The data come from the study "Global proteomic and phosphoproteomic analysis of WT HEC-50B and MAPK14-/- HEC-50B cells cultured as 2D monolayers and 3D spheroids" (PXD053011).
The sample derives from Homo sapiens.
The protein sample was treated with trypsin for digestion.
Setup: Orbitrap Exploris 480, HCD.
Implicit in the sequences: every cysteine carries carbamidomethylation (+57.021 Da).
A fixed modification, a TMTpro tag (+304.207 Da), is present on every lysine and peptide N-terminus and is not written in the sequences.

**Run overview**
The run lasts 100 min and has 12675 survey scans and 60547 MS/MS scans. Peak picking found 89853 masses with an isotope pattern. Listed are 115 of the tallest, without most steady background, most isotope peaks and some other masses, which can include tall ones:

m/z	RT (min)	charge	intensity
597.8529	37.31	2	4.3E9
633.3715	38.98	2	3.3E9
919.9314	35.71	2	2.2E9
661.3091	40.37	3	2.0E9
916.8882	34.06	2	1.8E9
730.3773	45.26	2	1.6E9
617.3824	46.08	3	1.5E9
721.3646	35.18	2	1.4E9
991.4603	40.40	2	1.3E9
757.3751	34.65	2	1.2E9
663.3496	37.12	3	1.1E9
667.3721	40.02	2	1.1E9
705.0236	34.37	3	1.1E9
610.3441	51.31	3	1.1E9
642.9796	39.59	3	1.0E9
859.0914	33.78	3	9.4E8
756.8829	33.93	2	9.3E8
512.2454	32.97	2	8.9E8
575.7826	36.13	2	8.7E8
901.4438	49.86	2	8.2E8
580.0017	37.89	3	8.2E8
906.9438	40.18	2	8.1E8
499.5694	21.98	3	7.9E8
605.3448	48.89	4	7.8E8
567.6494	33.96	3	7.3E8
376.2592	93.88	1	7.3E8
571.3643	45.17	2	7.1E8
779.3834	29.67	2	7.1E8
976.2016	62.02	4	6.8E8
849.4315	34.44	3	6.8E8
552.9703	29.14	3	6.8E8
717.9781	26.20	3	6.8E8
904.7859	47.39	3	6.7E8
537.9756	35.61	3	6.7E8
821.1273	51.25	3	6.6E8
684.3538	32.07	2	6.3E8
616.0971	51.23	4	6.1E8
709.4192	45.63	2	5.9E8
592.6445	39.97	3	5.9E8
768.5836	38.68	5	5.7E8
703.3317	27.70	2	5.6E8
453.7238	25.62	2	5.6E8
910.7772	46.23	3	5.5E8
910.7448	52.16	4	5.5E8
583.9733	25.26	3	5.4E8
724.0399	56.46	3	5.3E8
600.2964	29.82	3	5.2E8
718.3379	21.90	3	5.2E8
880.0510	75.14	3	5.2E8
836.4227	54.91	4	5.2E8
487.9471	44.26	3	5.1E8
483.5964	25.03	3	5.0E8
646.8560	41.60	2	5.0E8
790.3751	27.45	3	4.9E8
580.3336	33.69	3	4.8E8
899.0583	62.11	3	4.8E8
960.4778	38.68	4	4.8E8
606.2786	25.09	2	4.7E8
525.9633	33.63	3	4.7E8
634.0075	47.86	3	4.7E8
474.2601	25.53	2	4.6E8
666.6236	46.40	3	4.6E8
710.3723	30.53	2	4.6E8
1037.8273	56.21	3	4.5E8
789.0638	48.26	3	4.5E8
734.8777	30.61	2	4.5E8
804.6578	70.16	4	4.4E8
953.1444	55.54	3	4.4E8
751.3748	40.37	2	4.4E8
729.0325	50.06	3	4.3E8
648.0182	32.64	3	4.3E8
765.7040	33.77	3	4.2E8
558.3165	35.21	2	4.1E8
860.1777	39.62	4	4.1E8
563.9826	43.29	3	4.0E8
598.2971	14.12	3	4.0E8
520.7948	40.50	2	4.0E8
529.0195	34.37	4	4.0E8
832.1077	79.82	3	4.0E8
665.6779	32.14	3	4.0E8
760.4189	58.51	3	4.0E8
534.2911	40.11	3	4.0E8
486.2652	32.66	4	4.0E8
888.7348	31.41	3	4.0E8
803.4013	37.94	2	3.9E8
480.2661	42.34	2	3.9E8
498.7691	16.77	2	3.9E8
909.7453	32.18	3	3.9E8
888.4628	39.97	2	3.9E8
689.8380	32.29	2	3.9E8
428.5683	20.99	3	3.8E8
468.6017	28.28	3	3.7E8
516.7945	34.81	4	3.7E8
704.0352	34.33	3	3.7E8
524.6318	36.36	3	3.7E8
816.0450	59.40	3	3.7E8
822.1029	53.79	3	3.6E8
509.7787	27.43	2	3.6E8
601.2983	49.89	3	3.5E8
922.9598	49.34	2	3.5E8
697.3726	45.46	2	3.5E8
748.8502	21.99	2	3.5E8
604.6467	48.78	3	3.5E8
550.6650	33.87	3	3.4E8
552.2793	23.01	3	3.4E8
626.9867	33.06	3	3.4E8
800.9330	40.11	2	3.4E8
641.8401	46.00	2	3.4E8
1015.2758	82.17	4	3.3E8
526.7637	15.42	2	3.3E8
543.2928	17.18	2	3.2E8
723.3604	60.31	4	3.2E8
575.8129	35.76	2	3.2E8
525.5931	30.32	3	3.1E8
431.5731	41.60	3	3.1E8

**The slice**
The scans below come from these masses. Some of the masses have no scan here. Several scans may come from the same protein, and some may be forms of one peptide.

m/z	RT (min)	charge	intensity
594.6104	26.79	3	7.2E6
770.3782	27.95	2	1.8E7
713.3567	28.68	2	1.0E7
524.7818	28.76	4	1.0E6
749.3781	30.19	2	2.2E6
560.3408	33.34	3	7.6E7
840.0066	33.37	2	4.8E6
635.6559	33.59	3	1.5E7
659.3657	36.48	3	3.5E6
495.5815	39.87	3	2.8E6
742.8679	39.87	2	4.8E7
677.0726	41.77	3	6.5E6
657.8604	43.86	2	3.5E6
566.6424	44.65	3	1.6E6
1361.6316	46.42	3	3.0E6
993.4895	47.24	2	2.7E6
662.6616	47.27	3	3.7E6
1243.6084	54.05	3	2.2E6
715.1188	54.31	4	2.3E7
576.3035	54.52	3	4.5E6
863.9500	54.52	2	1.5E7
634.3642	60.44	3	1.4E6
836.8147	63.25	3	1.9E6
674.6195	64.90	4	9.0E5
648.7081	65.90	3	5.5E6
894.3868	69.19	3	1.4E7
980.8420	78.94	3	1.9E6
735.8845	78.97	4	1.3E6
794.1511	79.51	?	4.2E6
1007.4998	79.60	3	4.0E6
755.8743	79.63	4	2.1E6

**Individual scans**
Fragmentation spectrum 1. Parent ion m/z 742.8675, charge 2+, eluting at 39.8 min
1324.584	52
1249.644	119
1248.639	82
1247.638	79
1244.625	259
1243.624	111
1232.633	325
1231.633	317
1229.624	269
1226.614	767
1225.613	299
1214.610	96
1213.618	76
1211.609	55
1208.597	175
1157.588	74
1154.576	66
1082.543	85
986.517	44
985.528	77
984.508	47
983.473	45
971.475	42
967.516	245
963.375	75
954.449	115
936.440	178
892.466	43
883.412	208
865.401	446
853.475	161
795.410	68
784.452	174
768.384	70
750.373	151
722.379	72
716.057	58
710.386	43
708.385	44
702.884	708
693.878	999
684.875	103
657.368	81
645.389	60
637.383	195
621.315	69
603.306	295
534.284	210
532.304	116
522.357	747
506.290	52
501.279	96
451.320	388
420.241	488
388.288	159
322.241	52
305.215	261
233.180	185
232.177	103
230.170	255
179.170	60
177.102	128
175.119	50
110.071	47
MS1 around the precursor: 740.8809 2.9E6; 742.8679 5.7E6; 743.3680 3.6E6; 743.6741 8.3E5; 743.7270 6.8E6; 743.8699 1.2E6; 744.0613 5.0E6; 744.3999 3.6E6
Possible peptides:
1) DNS[+79.9663]FDAK 0.99
Peak annotations: whole tag at 305.215, b1 at 420.241, y1 at 451.320, a2 at 506.290, y2 at 522.357, b2 at 534.284, b3-H3PO4 at 603.306, y3 at 637.383, precursor-H3PO4^2 at 693.878, b4-H3PO4 at 750.373, y4 at 784.452, y5-H3PO4 at 853.475, b5-H3PO4 at 865.401, b6-H3PO4 at 936.440, b5 at 963.375, y6-H3PO4 at 967.516

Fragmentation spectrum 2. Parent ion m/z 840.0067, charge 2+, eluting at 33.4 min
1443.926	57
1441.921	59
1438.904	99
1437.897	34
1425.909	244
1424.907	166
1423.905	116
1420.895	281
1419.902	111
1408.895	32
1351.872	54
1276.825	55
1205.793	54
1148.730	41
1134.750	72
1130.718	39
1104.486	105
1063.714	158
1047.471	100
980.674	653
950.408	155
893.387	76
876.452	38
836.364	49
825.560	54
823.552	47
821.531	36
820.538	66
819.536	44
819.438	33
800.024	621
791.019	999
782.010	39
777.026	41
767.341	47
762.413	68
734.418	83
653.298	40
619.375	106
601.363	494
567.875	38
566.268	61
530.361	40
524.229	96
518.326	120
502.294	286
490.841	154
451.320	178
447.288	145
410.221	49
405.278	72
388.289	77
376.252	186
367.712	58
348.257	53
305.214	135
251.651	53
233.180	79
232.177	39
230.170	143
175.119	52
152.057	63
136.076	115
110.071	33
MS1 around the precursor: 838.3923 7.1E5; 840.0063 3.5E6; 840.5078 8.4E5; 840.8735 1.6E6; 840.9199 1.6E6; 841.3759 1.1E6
Possible peptides:
1) AAAT[+79.9663]PKK 0.95
Peak annotations: whole tag at 305.214, a1 at 348.257, b1 at 376.252, b2 at 447.288, y1 at 451.320, b3 at 518.326, y5-H3PO4^2 at 567.875, b4-H3PO4 at 601.363, precursor-H3PO4^2 at 791.019, y3 at 980.674, y4-H3PO4 at 1063.714, b6-H3PO4 at 1130.718, y5-H3PO4 at 1134.750, y6-H3PO4 at 1205.793

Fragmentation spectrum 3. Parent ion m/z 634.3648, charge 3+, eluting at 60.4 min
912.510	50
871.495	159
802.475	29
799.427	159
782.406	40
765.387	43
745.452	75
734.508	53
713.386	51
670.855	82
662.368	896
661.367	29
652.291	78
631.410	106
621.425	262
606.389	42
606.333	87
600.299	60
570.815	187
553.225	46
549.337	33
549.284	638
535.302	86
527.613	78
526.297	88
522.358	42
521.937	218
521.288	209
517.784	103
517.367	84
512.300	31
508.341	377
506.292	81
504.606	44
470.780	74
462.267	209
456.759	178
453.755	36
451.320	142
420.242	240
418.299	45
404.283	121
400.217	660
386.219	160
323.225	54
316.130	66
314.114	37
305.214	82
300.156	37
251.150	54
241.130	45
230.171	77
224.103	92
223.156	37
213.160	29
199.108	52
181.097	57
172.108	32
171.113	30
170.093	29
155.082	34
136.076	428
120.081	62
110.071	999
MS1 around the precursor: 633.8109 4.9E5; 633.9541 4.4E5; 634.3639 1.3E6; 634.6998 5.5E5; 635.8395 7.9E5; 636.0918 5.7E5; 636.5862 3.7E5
Possible peptides:
1) VINNGS[+79.9663]PTILGK 0.98
Peak annotations: whole tag at 305.214, b1 at 404.283, y1 at 451.320, y2 at 508.341, b2 at 517.367, y3 at 621.425, b3 at 631.410, y4 at 734.508, b4 at 745.452, b5 at 802.475, b6-H3PO4 at 871.495

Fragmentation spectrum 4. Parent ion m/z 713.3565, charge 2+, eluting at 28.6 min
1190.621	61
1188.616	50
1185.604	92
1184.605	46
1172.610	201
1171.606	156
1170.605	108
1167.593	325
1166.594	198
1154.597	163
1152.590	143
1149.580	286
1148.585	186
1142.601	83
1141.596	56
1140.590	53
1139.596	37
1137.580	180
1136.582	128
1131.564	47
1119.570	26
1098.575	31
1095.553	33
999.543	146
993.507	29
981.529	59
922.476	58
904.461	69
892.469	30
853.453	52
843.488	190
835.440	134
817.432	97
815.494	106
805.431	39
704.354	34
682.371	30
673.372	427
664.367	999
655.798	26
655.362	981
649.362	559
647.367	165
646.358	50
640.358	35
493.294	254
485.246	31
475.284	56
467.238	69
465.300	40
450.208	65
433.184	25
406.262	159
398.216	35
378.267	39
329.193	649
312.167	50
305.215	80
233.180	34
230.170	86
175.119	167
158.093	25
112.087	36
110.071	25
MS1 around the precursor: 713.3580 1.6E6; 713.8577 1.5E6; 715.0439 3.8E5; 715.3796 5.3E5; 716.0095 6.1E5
Possible peptides:
1) TSPGPVSS[+79.9663]PGR 0.98
Peak annotations: imm(R-NH3) at 112.087, y1-NH3 at 158.093, y1 at 175.119, whole tag at 305.215, y3-NH3 at 312.167, y3 at 329.193, a1 at 378.267, y4-H3PO4 at 398.216, b1 at 406.262, a2 at 465.300, b2-H2O at 475.284, y5-H3PO4 at 485.246, b2 at 493.294, b4 at 647.367, precursor-H3PO4^2 at 664.367, precursor-H2O^2 at 704.354, a6 at 815.494, y9-H3PO4 at 835.440, b6 at 843.488, y10-H3PO4 at 922.476, b8-H3PO4 at 999.543

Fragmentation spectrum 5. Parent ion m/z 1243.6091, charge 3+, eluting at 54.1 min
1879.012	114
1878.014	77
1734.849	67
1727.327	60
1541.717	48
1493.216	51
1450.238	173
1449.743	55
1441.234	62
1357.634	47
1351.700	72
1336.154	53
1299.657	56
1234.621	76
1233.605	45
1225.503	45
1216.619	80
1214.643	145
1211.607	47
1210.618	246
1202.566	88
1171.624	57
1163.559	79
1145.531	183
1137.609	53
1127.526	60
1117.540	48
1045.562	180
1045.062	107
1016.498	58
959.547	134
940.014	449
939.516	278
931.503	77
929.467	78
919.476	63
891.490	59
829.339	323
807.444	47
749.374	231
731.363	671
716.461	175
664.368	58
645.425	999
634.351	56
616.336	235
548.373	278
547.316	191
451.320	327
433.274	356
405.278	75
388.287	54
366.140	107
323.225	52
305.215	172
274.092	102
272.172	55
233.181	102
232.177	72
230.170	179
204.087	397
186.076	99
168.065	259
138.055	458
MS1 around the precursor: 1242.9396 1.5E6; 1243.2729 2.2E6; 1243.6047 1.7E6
Possible peptides:
1) QNS[+79.9663]DPTSEGPGPSPNPPAWVRPDNEAPPK selected as M+2 0.45
2) QNS[+79.9663]DPTSEGPGPSPN[+0.9840]PPAWVRPDNEAPPK selected as M+1 0.20
3) QNSDPTSEGPGPS[+79.9663]PNPPAWVRPDNEAPPK selected as M+2 0.15
4) QNSDPT[+79.9663]SEGPGPSPNPPAWVRPDNEAPPK selected as M+2 0.10
Peak annotations, taking the likeliest candidate: whole tag at 305.215, a1 at 405.278, b1 at 433.274, y1 at 451.320, b2 at 547.316, y2 at 548.373, b3-H3PO4 at 616.336, y3 at 645.425, y9^2 at 664.368, y4 at 716.461, b4-H3PO4 at 731.363, b4 at 829.339, b6-H3PO4 at 929.467, y14^2 at 939.516, y14^2 13C at 940.014, y6 at 959.547, b7-H3PO4 at 1016.498, y16^2 at 1045.062, y16^2 13C at 1045.562, b8-H3PO4 at 1145.531, y8 at 1171.624, b9-H3PO4 at 1202.566, b8-H2O at 1225.503, y25-NH3^2 at 1441.234, y25^2 at 1449.743, y25^2 13C at 1450.238, y14 at 1878.014, y14 13C at 1879.012

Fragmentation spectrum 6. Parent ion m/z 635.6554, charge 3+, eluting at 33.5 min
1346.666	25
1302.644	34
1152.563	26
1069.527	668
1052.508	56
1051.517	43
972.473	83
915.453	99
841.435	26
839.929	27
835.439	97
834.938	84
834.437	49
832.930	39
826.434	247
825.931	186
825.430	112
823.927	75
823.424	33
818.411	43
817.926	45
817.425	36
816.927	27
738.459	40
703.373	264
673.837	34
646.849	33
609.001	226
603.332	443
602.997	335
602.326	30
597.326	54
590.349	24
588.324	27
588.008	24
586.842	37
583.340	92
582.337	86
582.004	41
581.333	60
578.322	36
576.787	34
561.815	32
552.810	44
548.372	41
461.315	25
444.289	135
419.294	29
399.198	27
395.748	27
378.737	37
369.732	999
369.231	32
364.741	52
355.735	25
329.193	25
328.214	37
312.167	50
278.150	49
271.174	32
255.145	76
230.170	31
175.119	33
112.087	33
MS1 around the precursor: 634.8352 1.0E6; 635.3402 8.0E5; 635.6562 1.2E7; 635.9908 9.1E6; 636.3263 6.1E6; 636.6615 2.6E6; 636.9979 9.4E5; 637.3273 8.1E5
Possible peptides:
1) RPPT[+79.9663]PGPDTSVSGPR 0.99
Peak annotations: imm(R-NH3) at 112.087, y1 at 175.119, y2-NH3 at 255.145, b2-NH3^2 at 271.174, y3-NH3 at 312.167, b3^2 at 328.214, y3 at 329.193, b4-H3PO4^2 at 369.732, y4-NH3 at 399.198, b1 at 461.315, b8-H3PO4^2 at 552.810, y12-H3PO4^2 at 576.787, y6 at 602.326, precursor-H3PO4^3 at 602.997, b9-H3PO4^2 at 603.332, b10-H3PO4^2 at 646.849, y14-H3PO4^2 at 673.837, y7 at 703.373, b4-H3PO4 at 738.459, y9 at 915.453, y10 at 972.473, y11-H2O at 1051.517, y11-NH3 at 1052.508, y11 at 1069.527, y12-H3PO4 at 1152.563, y14-H3PO4 at 1346.666

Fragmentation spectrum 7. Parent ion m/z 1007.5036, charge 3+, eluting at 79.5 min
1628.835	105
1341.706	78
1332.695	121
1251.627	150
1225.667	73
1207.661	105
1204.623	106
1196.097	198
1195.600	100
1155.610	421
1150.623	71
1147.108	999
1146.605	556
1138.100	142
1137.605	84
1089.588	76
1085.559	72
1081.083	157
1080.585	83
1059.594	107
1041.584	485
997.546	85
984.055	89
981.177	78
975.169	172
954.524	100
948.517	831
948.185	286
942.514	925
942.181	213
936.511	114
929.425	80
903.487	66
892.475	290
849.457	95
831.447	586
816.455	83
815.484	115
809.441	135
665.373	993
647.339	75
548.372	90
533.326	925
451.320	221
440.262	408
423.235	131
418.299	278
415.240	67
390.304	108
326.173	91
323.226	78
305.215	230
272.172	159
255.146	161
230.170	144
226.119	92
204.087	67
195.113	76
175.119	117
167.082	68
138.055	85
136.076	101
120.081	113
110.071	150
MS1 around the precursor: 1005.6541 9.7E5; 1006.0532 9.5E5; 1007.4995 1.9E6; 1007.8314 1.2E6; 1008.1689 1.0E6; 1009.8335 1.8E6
Possible peptides:
1) IDPWSFVSAGPRPS[+79.9663]PLPS[+79.9663]PQPAPR 0.70
2) IDPWSFVS[+79.9663]AGPRPSPLPS[+79.9663]PQPAPR 0.15
3) IDPWS[+79.9663]FVSAGPRPSPLPS[+79.9663]PQPAPR 0.05
Peak annotations, taking the likeliest candidate: imm(F) at 120.081, y1 at 175.119, int(AGP) at 226.119, y2-NH3 at 255.146, y2 at 272.172, whole tag at 305.215, a1 at 390.304, b1 at 418.299, y4-NH3 at 423.235, y4 at 440.262, b2 at 533.326, y6 at 665.373, b12^2 at 809.441, b4 at 816.455, y8-H3PO4 at 831.447, b13-NH3^2 at 849.457, b14-H3PO4^2 at 892.475, b5 at 903.487, y8 at 929.425, b16-H3PO4^2 at 997.546, y10-H3PO4 at 1041.584, y22-H3PO4^2 at 1195.600, y22-H3PO4^2 13C at 1196.097

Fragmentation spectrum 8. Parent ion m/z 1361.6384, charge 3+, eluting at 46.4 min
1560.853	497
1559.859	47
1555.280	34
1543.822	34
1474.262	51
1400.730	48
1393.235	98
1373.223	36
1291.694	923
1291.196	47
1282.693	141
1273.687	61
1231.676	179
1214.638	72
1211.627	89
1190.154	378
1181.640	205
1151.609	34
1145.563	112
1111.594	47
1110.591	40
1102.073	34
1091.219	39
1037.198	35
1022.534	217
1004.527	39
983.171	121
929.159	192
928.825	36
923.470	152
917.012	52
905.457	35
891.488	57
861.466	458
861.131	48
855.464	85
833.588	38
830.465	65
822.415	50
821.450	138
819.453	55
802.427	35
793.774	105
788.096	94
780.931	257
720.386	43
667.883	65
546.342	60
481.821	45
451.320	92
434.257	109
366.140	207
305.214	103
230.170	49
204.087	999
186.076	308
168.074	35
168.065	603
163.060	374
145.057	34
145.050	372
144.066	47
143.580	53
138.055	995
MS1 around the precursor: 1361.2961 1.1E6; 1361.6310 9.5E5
Possible peptides:
1) EN[+1702.5813]ATVPENEEEIIRK selected as M+1 0.90
Peak annotations: HexNAc fragment oxonium at 138.055, HexNAc fragment oxonium at 144.066, HexNAc-2H2O oxonium at 168.065, HexNAc-H2O oxonium at 186.076, HexNAc oxonium at 204.087, whole tag at 305.214, HexHexNAc oxonium at 366.140, b1 at 434.257, y1 at 451.320, y5^2 at 481.821, y6^2 at 546.342, y8^2 at 667.883, b4 at 720.386, y10^2 at 780.931, Y0^3 at 793.774, b5-NH3 at 802.427, b5 at 819.453, y11^2 at 830.465, y4 at 833.588, Y1^3 at 861.466, Y2^3 at 929.159, Y3^3 at 983.171, Y4^3 at 1037.198, Y5^3 at 1091.219, Y0^2 at 1190.154, Y1^2 at 1291.694, Y2^2 at 1393.235, Y3^2 at 1474.262, y10-NH3 at 1543.822, Y4^2 at 1555.280, y10 at 1560.853

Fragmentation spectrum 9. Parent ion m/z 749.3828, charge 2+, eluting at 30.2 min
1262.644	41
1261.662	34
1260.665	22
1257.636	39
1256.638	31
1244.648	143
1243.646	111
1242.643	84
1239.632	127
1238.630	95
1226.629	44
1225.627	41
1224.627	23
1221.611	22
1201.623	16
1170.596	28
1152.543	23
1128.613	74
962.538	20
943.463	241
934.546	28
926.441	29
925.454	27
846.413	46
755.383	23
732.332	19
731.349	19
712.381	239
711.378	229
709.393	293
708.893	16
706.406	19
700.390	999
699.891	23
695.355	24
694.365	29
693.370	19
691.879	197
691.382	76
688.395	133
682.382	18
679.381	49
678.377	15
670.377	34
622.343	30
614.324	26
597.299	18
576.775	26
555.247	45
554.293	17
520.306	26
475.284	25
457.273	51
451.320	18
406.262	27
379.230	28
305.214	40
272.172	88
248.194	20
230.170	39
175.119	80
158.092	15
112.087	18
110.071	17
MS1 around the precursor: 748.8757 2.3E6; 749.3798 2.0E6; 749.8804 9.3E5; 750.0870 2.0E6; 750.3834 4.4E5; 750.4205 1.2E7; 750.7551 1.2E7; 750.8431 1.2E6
Possible peptides:
1) GGTVS[+79.9663]PPPGTSR selected as M+1 0.65
Peak annotations: imm(R-NH3) at 112.087, y1-NH3 at 158.092, y1 at 175.119, whole tag at 305.214, b3 at 520.306, y6-NH3 at 597.299, y6 at 614.324, b5-H3PO4 at 688.395, y7-H2O at 693.370, y7-NH3 at 694.365, precursor-H3PO4^2 at 699.891, precursor-H3PO4^2 13C at 700.390, y7 at 711.378, y7 13C at 712.381

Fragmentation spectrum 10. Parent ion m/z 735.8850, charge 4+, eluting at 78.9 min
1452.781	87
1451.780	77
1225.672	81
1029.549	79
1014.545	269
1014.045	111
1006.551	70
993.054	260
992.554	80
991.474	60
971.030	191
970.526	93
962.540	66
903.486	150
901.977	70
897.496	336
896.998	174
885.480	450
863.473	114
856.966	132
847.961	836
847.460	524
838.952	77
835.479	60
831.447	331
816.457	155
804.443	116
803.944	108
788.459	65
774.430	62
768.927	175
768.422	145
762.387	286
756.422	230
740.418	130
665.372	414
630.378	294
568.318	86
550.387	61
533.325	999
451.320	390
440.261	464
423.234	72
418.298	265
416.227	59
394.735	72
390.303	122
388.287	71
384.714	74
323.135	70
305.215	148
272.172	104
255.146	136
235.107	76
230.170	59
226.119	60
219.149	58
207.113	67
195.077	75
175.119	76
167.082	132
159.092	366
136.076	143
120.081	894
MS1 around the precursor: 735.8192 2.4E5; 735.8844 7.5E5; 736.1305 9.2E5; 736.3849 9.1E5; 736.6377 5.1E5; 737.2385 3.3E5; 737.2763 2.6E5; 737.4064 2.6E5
Possible peptides:
1) IDPWSFVSAGPRPSPLPS[+79.9663]PQPAPR 0.98
Peak annotations: imm(F) at 120.081, imm(W) at 159.092, y1 at 175.119, int(SF-CO) at 207.113, int(PQ) at 226.119, int(SF) at 235.107, y2-NH3 at 255.146, y2 at 272.172, whole tag at 305.215, a1 at 390.303, y8-H3PO4^2 at 416.227, b1 at 418.298, y4-NH3 at 423.234, y4 at 440.261, b2 at 533.325, y5 at 568.318, b3 at 630.378, y6 at 665.372, y15-H3PO4^2 at 768.422, y15-H3PO4^2 13C at 768.927, a4 at 788.459, y16-H3PO4^2 at 803.944, y16-H3PO4^2 13C at 804.443, b4 at 816.457, y8-H3PO4 at 831.447, y17-H3PO4^2 at 847.460, y17-H3PO4^2 13C at 847.961, b5-H2O at 885.480, y18-H3PO4^2 at 896.998, y18-H3PO4^2 13C at 897.496, b5 at 903.486, y19-H3PO4^2 at 970.526, y19-H3PO4^2 13C at 971.030, b16^2 at 1006.551, y20-H3PO4^2 at 1014.045, y12-H3PO4 at 1225.672

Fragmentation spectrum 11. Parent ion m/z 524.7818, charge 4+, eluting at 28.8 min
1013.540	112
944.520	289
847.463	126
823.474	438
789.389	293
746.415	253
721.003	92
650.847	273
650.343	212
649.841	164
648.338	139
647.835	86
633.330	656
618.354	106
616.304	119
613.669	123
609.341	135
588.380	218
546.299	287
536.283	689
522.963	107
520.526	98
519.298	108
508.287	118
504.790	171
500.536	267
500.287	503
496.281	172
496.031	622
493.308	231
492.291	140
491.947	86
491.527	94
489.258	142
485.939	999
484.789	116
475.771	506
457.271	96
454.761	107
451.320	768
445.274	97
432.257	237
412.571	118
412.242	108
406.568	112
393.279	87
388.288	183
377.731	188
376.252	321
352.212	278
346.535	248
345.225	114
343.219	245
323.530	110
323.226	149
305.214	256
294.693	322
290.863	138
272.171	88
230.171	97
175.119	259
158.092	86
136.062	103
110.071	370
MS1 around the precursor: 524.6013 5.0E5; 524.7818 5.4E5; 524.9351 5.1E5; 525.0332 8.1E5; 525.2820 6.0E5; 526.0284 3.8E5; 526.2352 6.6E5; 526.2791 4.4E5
Possible peptides:
1) RRPRDS[+79.9663]PTLSNSGIR 0.99
Peak annotations: y1-NH3 at 158.092, y1 at 175.119, b4^3 at 290.863, whole tag at 305.214, y3 at 345.225, y4 at 432.257, b5-NH3^2 at 484.789, b5^2 at 493.308, precursor-H3PO4^4 at 500.287, precursor-H3PO4^4 13C at 500.536, precursor-NH3^4 at 520.526, y5 at 546.299, y6-NH3 at 616.304, y6 at 633.330, y7 at 746.415, y8 at 847.463, y9 at 944.520, y10-H3PO4 at 1013.540

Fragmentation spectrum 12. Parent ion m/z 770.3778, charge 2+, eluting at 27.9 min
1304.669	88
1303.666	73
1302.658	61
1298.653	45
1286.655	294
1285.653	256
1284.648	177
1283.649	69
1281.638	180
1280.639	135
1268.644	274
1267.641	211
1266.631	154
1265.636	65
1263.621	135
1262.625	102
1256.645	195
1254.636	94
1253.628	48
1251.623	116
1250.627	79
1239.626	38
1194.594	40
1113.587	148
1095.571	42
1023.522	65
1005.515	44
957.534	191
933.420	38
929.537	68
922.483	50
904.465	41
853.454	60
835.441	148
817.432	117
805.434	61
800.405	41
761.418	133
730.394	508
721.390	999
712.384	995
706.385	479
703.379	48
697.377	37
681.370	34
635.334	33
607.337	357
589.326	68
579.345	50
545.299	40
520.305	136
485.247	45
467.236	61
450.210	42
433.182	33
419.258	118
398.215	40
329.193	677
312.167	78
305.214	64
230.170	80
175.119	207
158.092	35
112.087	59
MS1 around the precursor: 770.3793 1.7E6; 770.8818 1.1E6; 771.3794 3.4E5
Compared with scan 4, this peptide measures about 114.04 Da heavier. Recurring here: scan 4's y1 and y3. Shifted by that mass: that scan's b1 to 520.305 (b2 here), b2 to 607.337 (b3 here), b4 to 761.418 (b5 here), b6 to 957.534 (b7 here).
Possible peptides:
1) NTSPGPVSS[+79.9663]PGR 0.98
Peak annotations: imm(R-NH3) at 112.087, y1-NH3 at 158.092, y1 at 175.119, whole tag at 305.214, y3-NH3 at 312.167, y3 at 329.193, y4-H3PO4 at 398.215, b1 at 419.258, y5-H3PO4 at 485.247, b2 at 520.305, a3 at 579.345, b3-H2O at 589.326, b3 at 607.337, y7-H3PO4 at 681.370, precursor-H3PO4^2 at 721.390, b5 at 761.418, y9-H3PO4 at 835.441, y10-H3PO4 at 922.483, a7 at 929.537, y9 at 933.420, b7 at 957.534, y11-H3PO4 at 1023.522, b9-H3PO4 at 1113.587

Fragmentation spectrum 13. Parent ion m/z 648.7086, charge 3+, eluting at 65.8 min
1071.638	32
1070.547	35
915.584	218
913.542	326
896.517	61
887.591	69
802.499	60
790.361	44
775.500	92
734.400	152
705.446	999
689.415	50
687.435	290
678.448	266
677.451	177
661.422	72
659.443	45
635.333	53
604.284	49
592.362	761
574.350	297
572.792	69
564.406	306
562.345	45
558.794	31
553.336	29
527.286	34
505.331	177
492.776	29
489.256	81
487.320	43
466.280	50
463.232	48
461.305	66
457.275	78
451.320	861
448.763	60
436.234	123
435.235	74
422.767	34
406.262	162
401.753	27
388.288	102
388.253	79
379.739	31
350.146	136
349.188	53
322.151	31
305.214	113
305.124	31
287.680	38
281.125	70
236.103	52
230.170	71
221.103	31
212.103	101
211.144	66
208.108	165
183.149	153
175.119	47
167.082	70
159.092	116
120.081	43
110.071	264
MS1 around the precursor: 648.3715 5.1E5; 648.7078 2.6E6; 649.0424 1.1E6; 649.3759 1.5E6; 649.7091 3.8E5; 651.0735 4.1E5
Possible peptides:
1) TVSLPLSS[+79.9663]PNIK 0.90
2) TVSLPLS[+79.9663]SPNIK 0.05
Peak annotations, taking the likeliest candidate: int(LP-CO) at 183.149, int(LP) at 211.144, int(PN) at 212.103, whole tag at 305.214, y4-NH3^2 at 379.739, y4^2 at 388.253, b1 at 406.262, y5-H3PO4^2 at 422.767, y1 at 451.320, y6-H3PO4^2 at 466.280, b2-H2O at 487.320, b2 at 505.331, y2 at 564.406, b3-H2O at 574.350, b3 at 592.362, y3-NH3 at 661.422, a4 at 677.451, y3 at 678.448, b4-H2O at 687.435, b4 at 705.446, y4 at 775.500, b5 at 802.499, a6 at 887.591, b6 at 915.584, b8-H3PO4 at 1071.638

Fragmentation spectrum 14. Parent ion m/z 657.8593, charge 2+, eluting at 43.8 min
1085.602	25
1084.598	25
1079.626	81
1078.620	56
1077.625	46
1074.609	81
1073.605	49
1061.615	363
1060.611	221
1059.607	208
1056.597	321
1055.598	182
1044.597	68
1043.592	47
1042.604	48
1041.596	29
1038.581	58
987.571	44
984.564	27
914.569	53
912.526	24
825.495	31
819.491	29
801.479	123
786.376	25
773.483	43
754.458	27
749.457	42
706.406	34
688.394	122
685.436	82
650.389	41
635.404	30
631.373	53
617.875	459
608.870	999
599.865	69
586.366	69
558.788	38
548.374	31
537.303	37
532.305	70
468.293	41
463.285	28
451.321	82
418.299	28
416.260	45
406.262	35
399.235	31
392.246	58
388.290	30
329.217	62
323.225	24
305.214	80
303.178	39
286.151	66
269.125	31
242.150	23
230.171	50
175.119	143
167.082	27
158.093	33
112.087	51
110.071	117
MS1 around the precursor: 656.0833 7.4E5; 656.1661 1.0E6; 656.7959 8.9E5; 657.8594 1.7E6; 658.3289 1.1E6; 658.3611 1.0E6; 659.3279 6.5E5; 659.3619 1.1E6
Possible peptides:
1) SAS[+79.9663]VGIIQR 0.99
Peak annotations: imm(R-NH3) at 112.087, y1-NH3 at 158.093, y1 at 175.119, y2-NH3 at 286.151, y2 at 303.178, whole tag at 305.214, b1 at 392.246, y3-NH3 at 399.235, y3 at 416.260, b2 at 463.285, b3-H3PO4 at 532.305, y5 at 586.366, precursor-H3PO4^2 at 608.870, b4-H3PO4 at 631.373, y6 at 685.436, b5-H3PO4 at 688.394, y7-H3PO4 at 754.458, b5 at 786.376, b6-H3PO4 at 801.479, y8-H3PO4 at 825.495, b7-H3PO4 at 914.569

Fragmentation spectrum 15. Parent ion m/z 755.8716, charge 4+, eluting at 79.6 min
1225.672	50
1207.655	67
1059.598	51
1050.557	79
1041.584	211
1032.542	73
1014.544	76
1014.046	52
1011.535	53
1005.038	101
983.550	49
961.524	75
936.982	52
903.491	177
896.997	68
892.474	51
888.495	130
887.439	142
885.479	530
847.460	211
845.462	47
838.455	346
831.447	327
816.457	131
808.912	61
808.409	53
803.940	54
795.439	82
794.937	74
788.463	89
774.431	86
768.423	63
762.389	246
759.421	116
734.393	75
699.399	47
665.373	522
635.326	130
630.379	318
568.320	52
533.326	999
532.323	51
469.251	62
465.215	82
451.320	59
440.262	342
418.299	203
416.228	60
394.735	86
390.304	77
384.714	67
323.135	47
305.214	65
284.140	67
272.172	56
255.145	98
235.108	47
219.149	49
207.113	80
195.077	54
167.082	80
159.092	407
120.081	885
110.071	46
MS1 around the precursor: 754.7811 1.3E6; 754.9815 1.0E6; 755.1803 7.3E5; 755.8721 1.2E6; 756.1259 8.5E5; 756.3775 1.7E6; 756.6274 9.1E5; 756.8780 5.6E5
Relative to scan 10, the neutral mass is about 79.95 Da heavier. Shared peaks include scan 10's b2, b3, b4, b5, y2, y4, y5 and y6.
Possible peptides:
1) IDPWSFVS[+79.9663]AGPRPSPLPS[+79.9663]PQPAPR 0.90
2) IDPWSFVSAGPRPS[+79.9663]PLPS[+79.9663]PQPAPR 0.05
Peak annotations, taking the likeliest candidate: imm(F) at 120.081, imm(W) at 159.092, int(SF-CO) at 207.113, int(SF) at 235.108, y2-NH3 at 255.145, y2 at 272.172, int(PW) at 284.140, whole tag at 305.214, a1 at 390.304, y8-H3PO4^2 at 416.228, b1 at 418.299, y4 at 440.262, y8^2 at 465.215, b2 at 533.326, y5 at 568.320, b3 at 630.379, y6 at 665.373, y7-H3PO4 at 734.393, y15-H3PO4^2 at 768.423, a4 at 788.463, y16-H3PO4^2 at 803.940, y15-H2O^2 at 808.409, y15-H2O^2 13C at 808.912, b4 at 816.457, y8-H3PO4 at 831.447, b5-H2O at 885.479, y17-H3PO4^2 at 887.439, b14-H3PO4^2 at 892.474, b5 at 903.491, y18-H3PO4^2 at 936.982, b6-H2O at 1032.542, y10-H3PO4 at 1041.584, b6 at 1050.557, y12-H3PO4 at 1225.672

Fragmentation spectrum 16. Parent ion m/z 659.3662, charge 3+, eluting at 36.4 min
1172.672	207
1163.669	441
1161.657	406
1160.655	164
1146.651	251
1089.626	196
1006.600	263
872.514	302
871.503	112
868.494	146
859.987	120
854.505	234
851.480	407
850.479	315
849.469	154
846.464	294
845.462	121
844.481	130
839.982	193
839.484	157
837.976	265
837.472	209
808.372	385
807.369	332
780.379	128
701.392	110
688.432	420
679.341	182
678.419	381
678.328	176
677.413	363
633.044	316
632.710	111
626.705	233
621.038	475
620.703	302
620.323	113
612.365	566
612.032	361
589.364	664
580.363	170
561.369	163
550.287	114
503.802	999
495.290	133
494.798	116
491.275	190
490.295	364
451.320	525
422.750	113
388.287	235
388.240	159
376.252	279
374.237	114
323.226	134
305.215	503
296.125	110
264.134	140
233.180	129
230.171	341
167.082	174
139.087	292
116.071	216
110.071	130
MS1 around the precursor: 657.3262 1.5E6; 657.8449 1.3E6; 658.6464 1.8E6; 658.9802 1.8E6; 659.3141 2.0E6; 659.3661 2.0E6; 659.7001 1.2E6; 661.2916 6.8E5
Possible peptides:
1) ANVVTT[+79.9663]PSTNRK 0.85
2) ANVVT[+79.9663]TPSTNRK 0.10
Peak annotations, taking the likeliest candidate: whole tag at 305.215, b1 at 376.252, y1 at 451.320, b2 at 490.295, y6-H2O^2 at 494.798, y6-NH3^2 at 495.290, y6^2 at 503.802, a3 at 561.369, b3 at 589.364, precursor-H3PO4^3 at 626.705, b4 at 688.432, b6-H3PO4 at 872.514, y6 at 1006.600, y7-H3PO4 at 1089.626

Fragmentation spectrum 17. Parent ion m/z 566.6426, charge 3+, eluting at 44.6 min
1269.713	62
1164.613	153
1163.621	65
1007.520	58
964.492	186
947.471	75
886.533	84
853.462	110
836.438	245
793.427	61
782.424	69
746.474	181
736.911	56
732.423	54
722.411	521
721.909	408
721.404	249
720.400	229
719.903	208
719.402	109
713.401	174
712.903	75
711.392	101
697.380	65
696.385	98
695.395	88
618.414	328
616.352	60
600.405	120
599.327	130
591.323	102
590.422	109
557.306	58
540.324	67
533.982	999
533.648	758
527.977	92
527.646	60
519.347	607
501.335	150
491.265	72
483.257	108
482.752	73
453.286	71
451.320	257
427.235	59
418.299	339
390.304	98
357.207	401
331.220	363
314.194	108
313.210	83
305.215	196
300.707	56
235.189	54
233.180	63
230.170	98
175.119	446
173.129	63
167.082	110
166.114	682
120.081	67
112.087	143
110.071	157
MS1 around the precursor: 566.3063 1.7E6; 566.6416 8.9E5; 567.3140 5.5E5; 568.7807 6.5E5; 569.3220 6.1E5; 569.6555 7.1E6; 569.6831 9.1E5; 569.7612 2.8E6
Possible peptides:
1) ITVQAS[+79.9663]PGLDRR selected as M+1 0.99
Peak annotations: imm(R-NH3) at 112.087, y2^2 at 166.114, y1 at 175.119, whole tag at 305.215, y2-H2O at 313.210, y2-NH3 at 314.194, y2 at 331.220, y6^2 at 357.207, a1 at 390.304, b1 at 418.299, y8-H3PO4^2 at 427.235, y9-H3PO4^2 at 491.265, b2-H2O at 501.335, b2 at 519.347, precursor-H3PO4^3 at 533.648, precursor-H3PO4^3 13C at 533.982, a3 at 590.422, y11-H3PO4^2 at 591.323, y5-NH3 at 599.327, b3-H2O at 600.405, y5 at 616.352, b3 at 618.414, y6-H2O at 695.395, y6-NH3 at 696.385, y6 at 713.401, b4 at 746.474, y7-H3PO4 at 782.424, y8-H3PO4 at 853.462, b6-H3PO4 at 886.533

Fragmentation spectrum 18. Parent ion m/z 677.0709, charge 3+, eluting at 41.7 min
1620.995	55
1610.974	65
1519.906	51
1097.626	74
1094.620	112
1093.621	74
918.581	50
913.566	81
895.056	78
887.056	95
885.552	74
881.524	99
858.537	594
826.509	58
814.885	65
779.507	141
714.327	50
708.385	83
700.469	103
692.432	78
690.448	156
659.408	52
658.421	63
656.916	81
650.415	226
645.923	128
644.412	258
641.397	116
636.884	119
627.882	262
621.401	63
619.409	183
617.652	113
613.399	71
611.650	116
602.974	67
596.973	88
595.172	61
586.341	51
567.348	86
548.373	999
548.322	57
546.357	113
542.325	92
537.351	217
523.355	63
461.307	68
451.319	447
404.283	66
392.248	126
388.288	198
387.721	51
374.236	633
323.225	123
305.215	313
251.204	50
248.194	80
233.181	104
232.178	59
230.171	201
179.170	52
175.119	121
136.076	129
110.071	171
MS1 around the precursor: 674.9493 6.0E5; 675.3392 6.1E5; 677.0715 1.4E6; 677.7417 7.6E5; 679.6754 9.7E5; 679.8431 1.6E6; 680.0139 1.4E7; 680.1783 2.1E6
Possible peptides:
1) S[+79.9663]PAVKPAAAPK 0.99
Peak annotations: whole tag at 305.215, y1 at 451.319, b5-H3PO4^2 at 537.351, b3-H3PO4 at 542.325, y2 at 548.373, b5^2 at 586.341, y3 at 619.409, b7-H3PO4^2 at 621.401, b4-H3PO4 at 641.397, precursor-H3PO4^3 at 644.412, y7^2 at 645.923, b8-H3PO4^2 at 656.916, y4 at 690.448, b9-H3PO4^2 at 692.432, int(PAVK) at 700.469, y10^2 at 779.507, y6 at 858.537

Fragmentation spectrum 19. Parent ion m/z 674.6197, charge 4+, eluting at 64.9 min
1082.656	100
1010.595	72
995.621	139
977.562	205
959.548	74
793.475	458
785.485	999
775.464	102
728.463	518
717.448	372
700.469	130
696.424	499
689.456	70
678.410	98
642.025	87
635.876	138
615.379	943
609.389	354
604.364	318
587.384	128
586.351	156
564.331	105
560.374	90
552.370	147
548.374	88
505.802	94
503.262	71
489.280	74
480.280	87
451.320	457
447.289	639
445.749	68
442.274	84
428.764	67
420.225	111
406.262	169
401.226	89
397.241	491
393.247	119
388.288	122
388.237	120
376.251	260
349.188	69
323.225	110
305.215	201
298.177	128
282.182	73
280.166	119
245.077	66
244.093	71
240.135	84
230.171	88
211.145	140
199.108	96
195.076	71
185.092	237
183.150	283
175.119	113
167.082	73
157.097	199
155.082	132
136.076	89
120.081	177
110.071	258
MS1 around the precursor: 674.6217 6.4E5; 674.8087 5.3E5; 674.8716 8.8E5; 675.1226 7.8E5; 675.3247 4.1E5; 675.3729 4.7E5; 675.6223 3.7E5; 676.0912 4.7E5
Possible peptides:
1) AAPALGPLSSS[+79.9663]PLATPSPSGTK 0.60
2) AAPALGPLSSSPLAT[+79.9663]PSPSGTK 0.20
3) AAPALGPLSS[+79.9663]SPLATPSPSGTK 0.10
4) AAPALGPLSSSPLATPS[+79.9663]PSGTK 0.05
Peak annotations, taking the likeliest candidate: int(GP) at 155.082, int(PS-CO) at 157.097, int(PS-H2O) at 167.082, int(PL-CO) at 183.150, int(PS) at 185.092, int(TP) at 199.108, int(PL) at 211.145, int(APA) at 240.135, int(PLS-H2O) at 280.166, int(PAL) at 282.182, int(PLS) at 298.177, whole tag at 305.215, b1 at 376.251, y5-H2O^2 at 388.237, y5^2 at 397.241, b2 at 447.289, y1 at 451.320, y7-H2O^2 at 480.280, y7^2 at 489.280, y2 at 552.370, a4 at 587.384, y3 at 609.389, b4 at 615.379, y4-H2O at 678.410, y4 at 696.424, a5 at 700.469, b5 at 728.463, y5-H2O at 775.464, b6 at 785.485, y5 at 793.475, y7-H2O at 959.548, y7 at 977.562, b8 at 995.621, b9 at 1082.656

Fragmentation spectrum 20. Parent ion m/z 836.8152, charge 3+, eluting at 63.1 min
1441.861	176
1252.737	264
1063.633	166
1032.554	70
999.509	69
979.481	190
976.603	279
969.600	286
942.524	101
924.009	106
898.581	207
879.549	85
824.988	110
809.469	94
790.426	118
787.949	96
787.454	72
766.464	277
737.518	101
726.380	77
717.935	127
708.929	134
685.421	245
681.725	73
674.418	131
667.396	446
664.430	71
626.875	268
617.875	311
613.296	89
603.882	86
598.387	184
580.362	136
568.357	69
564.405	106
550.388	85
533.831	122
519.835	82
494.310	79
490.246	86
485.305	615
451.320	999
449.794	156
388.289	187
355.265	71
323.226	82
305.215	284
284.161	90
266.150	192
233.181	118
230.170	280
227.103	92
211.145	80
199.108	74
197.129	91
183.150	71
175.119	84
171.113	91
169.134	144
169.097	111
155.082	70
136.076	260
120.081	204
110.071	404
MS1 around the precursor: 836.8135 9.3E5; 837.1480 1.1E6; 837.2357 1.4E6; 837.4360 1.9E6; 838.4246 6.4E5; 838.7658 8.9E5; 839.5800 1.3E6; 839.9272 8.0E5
Possible peptides:
1) KYS[+79.9663]PPAISPLVSEK 0.99
Peak annotations: imm(Y) at 136.076, int(PA) at 169.097, int(PL-CO) at 183.150, int(PL) at 211.145, int(PPA) at 266.150, whole tag at 305.215, y1 at 451.320, b3-H3PO4^2 at 485.305, b4-H3PO4^2 at 533.831, y2 at 580.362, b6-H3PO4^2 at 617.875, y3 at 667.396, b7-H3PO4^2 at 674.418, b8-H3PO4^2 at 717.935, b1 at 737.518, y4 at 766.464, y5 at 879.549, b3-H3PO4 at 969.600, y6 at 976.603, y7 at 1063.633, y11 at 1441.861

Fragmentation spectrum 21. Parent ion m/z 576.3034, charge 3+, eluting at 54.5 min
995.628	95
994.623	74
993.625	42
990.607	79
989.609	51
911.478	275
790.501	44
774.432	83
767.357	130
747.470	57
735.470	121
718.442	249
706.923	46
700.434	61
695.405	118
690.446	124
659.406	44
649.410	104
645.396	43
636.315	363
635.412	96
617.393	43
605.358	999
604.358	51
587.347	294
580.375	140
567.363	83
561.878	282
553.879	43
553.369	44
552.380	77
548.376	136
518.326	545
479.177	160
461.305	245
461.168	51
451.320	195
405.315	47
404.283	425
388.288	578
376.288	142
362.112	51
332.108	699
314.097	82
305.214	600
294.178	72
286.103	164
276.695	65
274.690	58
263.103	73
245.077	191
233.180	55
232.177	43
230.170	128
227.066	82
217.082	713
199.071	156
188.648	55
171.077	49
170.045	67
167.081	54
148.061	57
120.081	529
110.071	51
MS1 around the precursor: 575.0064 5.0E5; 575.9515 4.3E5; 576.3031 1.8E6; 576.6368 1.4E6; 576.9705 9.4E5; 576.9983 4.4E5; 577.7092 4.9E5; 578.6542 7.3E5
Possible peptides:
1) VNSIKFDS[+79.9663]E 0.99
Peak annotations: imm(F) at 120.081, y1 at 148.061, y2-H3PO4 at 217.082, int(FD) at 263.103, whole tag at 305.214, y3-H3PO4 at 332.108, a1 at 376.288, b1 at 404.283, y4-H3PO4 at 479.177, b2 at 518.326, int(KF-CO) at 552.380, b5-NH3^2 at 567.363, int(KF) at 580.375, b3-H2O at 587.347, b3 at 605.358, b6^2 at 649.410, a4 at 690.446, int(KFD) at 695.405, b4-H2O at 700.434, b7^2 at 706.923, b4 at 718.442, int(NSIK) at 747.470, y5-H3PO4 at 911.478

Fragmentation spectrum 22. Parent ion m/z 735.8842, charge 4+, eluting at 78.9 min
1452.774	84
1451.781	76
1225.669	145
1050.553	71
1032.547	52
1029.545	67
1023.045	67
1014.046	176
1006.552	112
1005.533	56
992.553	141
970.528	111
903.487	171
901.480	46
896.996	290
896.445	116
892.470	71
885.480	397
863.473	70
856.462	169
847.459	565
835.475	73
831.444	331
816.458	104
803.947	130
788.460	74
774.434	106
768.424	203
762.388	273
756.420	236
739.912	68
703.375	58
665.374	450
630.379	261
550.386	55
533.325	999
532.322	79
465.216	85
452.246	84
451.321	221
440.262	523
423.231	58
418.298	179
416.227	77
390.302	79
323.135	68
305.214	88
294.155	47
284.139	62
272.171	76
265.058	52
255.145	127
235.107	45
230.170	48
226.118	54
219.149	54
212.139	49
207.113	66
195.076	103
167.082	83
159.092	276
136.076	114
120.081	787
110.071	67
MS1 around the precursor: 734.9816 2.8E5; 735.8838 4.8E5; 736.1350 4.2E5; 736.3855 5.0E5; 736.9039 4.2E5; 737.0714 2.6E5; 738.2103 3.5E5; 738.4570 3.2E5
Same precursor as scan 10 and at about the same time. Recurring here: that scan's b2, b3, b4, b5, b16^2, y2, y4 and y6.
Possible peptides:
1) IDPWSFVSAGPRPSPLPS[+79.9663]PQPAPR 0.99
Peak annotations: imm(F) at 120.081, imm(W) at 159.092, int(SF-CO) at 207.113, int(PQ) at 226.118, int(SF) at 235.107, y2-NH3 at 255.145, int(PS[+79.9663]) at 265.058, y2 at 272.171, int(PW) at 284.139, whole tag at 305.214, a1 at 390.302, y8-H3PO4^2 at 416.227, b1 at 418.298, y4-NH3 at 423.231, y4 at 440.262, y8^2 at 465.216, b2 at 533.325, b3 at 630.379, y6 at 665.374, y14-H3PO4^2 at 739.912, y15-H3PO4^2 at 768.424, a4 at 788.460, y16-H3PO4^2 at 803.947, b4 at 816.458, y8-H3PO4 at 831.444, y17-H3PO4^2 at 847.459, b5-H2O at 885.480, b14-H2O^2 at 892.470, y17^2 at 896.445, y18-H3PO4^2 at 896.996, b14^2 at 901.480, b5 at 903.487, y19-H3PO4^2 at 970.528, b16^2 at 1006.552, y20-H3PO4^2 at 1014.046, b6-H2O at 1032.547, b6 at 1050.553, y12-H3PO4 at 1225.669

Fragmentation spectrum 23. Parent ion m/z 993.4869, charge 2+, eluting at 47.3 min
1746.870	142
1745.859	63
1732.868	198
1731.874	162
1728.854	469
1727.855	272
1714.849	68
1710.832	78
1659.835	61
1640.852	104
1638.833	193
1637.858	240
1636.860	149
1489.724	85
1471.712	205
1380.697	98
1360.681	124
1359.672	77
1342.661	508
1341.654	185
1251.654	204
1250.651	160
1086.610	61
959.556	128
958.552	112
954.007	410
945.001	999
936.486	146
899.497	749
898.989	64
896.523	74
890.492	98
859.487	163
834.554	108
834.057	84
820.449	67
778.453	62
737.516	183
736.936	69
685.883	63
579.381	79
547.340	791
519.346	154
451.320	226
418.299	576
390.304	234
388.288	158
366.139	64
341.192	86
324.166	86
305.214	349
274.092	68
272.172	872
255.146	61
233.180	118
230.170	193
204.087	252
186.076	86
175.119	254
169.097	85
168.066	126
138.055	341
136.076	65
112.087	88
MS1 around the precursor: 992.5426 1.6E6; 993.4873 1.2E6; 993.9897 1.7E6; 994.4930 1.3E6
Possible peptides:
1) LEPTNVQTVTCS[+79.9663]PR 0.95
Peak annotations: imm(R-NH3) at 112.087, y1 at 175.119, y2-NH3 at 255.146, y2 at 272.172, whole tag at 305.214, y3-H3PO4 at 341.192, a1 at 390.304, b1 at 418.299, a2 at 519.346, b2 at 547.340, b5 at 859.487, b6 at 958.552, b6 13C at 959.556, b7 at 1086.610, y12-H3PO4 at 1341.654

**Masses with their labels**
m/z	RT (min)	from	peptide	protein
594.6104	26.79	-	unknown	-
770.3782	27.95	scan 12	NTSPGPVSS[+79.9663]PGR	PRR36
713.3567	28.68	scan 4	TSPGPVSS[+79.9663]PGR	PRR36
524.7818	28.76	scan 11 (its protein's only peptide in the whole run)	RRPRDS[+79.9663]PTLSNSGIR	ATP13A1 (rests on one peptide)
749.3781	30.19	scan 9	GGTVS[+79.9663]PPPGTSR selected as M+1 (uncertain)	MAP3K11, if the peptide is right
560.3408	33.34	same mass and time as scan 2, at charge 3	AAAT[+79.9663]PKK	NOLC1
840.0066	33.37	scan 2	AAAT[+79.9663]PKK	NOLC1
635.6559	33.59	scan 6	RPPT[+79.9663]PGPDTSVSGPR	PRR36
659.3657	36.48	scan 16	ANVVTT[+79.9663]PSTNRK (site uncertain)	ANKHD1 (or a close relative)
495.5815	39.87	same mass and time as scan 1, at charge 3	DNS[+79.9663]FDAK	NOLC1
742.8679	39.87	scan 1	DNS[+79.9663]FDAK	NOLC1
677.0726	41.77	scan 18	S[+79.9663]PAVKPAAAPK	NOLC1
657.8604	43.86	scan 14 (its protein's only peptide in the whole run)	SAS[+79.9663]VGIIQR	GPAT3 (rests on one peptide)
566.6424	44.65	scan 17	ITVQAS[+79.9663]PGLDRR selected as M+1	MAP3K11
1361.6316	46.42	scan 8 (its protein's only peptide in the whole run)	EN[+1702.5813]ATVPENEEEIIRK selected as M+1	ITPRIP (rests on one peptide)
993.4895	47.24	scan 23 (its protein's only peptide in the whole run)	LEPTNVQTVTCS[+79.9663]PR	CDC6 (rests on one peptide)
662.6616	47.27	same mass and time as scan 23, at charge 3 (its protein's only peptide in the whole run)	LEPTNVQTVTCS[+79.9663]PR	CDC6 (rests on one peptide)
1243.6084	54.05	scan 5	QNS[+79.9663]DPTSEGPGPSPNPPAWVRPDNEAPPK selected as M+2 (modification uncertain)	MINK1
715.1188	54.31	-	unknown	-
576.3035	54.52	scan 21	VNSIKFDS[+79.9663]E	NOLC1
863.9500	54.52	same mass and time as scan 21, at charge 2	VNSIKFDS[+79.9663]E	NOLC1
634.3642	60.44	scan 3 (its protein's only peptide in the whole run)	VINNGS[+79.9663]PTILGK	MTA1 (rests on one peptide)
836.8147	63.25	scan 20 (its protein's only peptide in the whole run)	KYS[+79.9663]PPAISPLVSEK	USP10 (rests on one peptide)
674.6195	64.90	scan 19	AAPALGPLSSS[+79.9663]PLATPSPSGTK (site uncertain)	PRR36
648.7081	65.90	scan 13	TVSLPLSS[+79.9663]PNIK (site uncertain)	ANKHD1 (or a close relative)
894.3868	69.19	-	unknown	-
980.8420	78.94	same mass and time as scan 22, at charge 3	IDPWSFVSAGPRPSPLPS[+79.9663]PQPAPR	MAP3K11
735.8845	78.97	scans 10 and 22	IDPWSFVSAGPRPSPLPS[+79.9663]PQPAPR	MAP3K11
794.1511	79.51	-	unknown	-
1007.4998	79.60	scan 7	IDPWSFVSAGPRPS[+79.9663]PLPS[+79.9663]PQPAPR (site uncertain)	MAP3K11
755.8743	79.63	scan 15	IDPWSFVS[+79.9663]AGPRPSPLPS[+79.9663]PQPAPR (site uncertain)	MAP3K11

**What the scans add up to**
- Scans 1, 2, 18 and 21: 4 peptides of Nucleolar and coiled-body phosphoprotein 1 (NOLC1, Q14978). These scans cover residues 235-241, 397-407, 641-647 and 691-699 of its 699 residues.
- Scans 4, 6, 12 and 19: 4 peptides of Proline-rich protein 36 (PRR36, Q9H6K5). These scans cover residues 108-119, 292-313 and 1079-1093 of its 1346 residues.
- Scans 7, 10, 15, 17 and 22: 2 peptides of Mitogen-activated protein kinase kinase kinase 11 (MAP3K11, Q16584). These scans cover residues 502-513 and 776-799 of its 847 residues. Scan 9 may belong here too.
- Scans 13 and 16: 2 peptides of Isoform 6 of Ankyrin repeat and KH domain-containing protein 1 (ANKHD1, Q8IWZ3-6). These scans cover residues 1533-1544 and 1663-1674 of its 2617 residues. Each could also come from a close relative.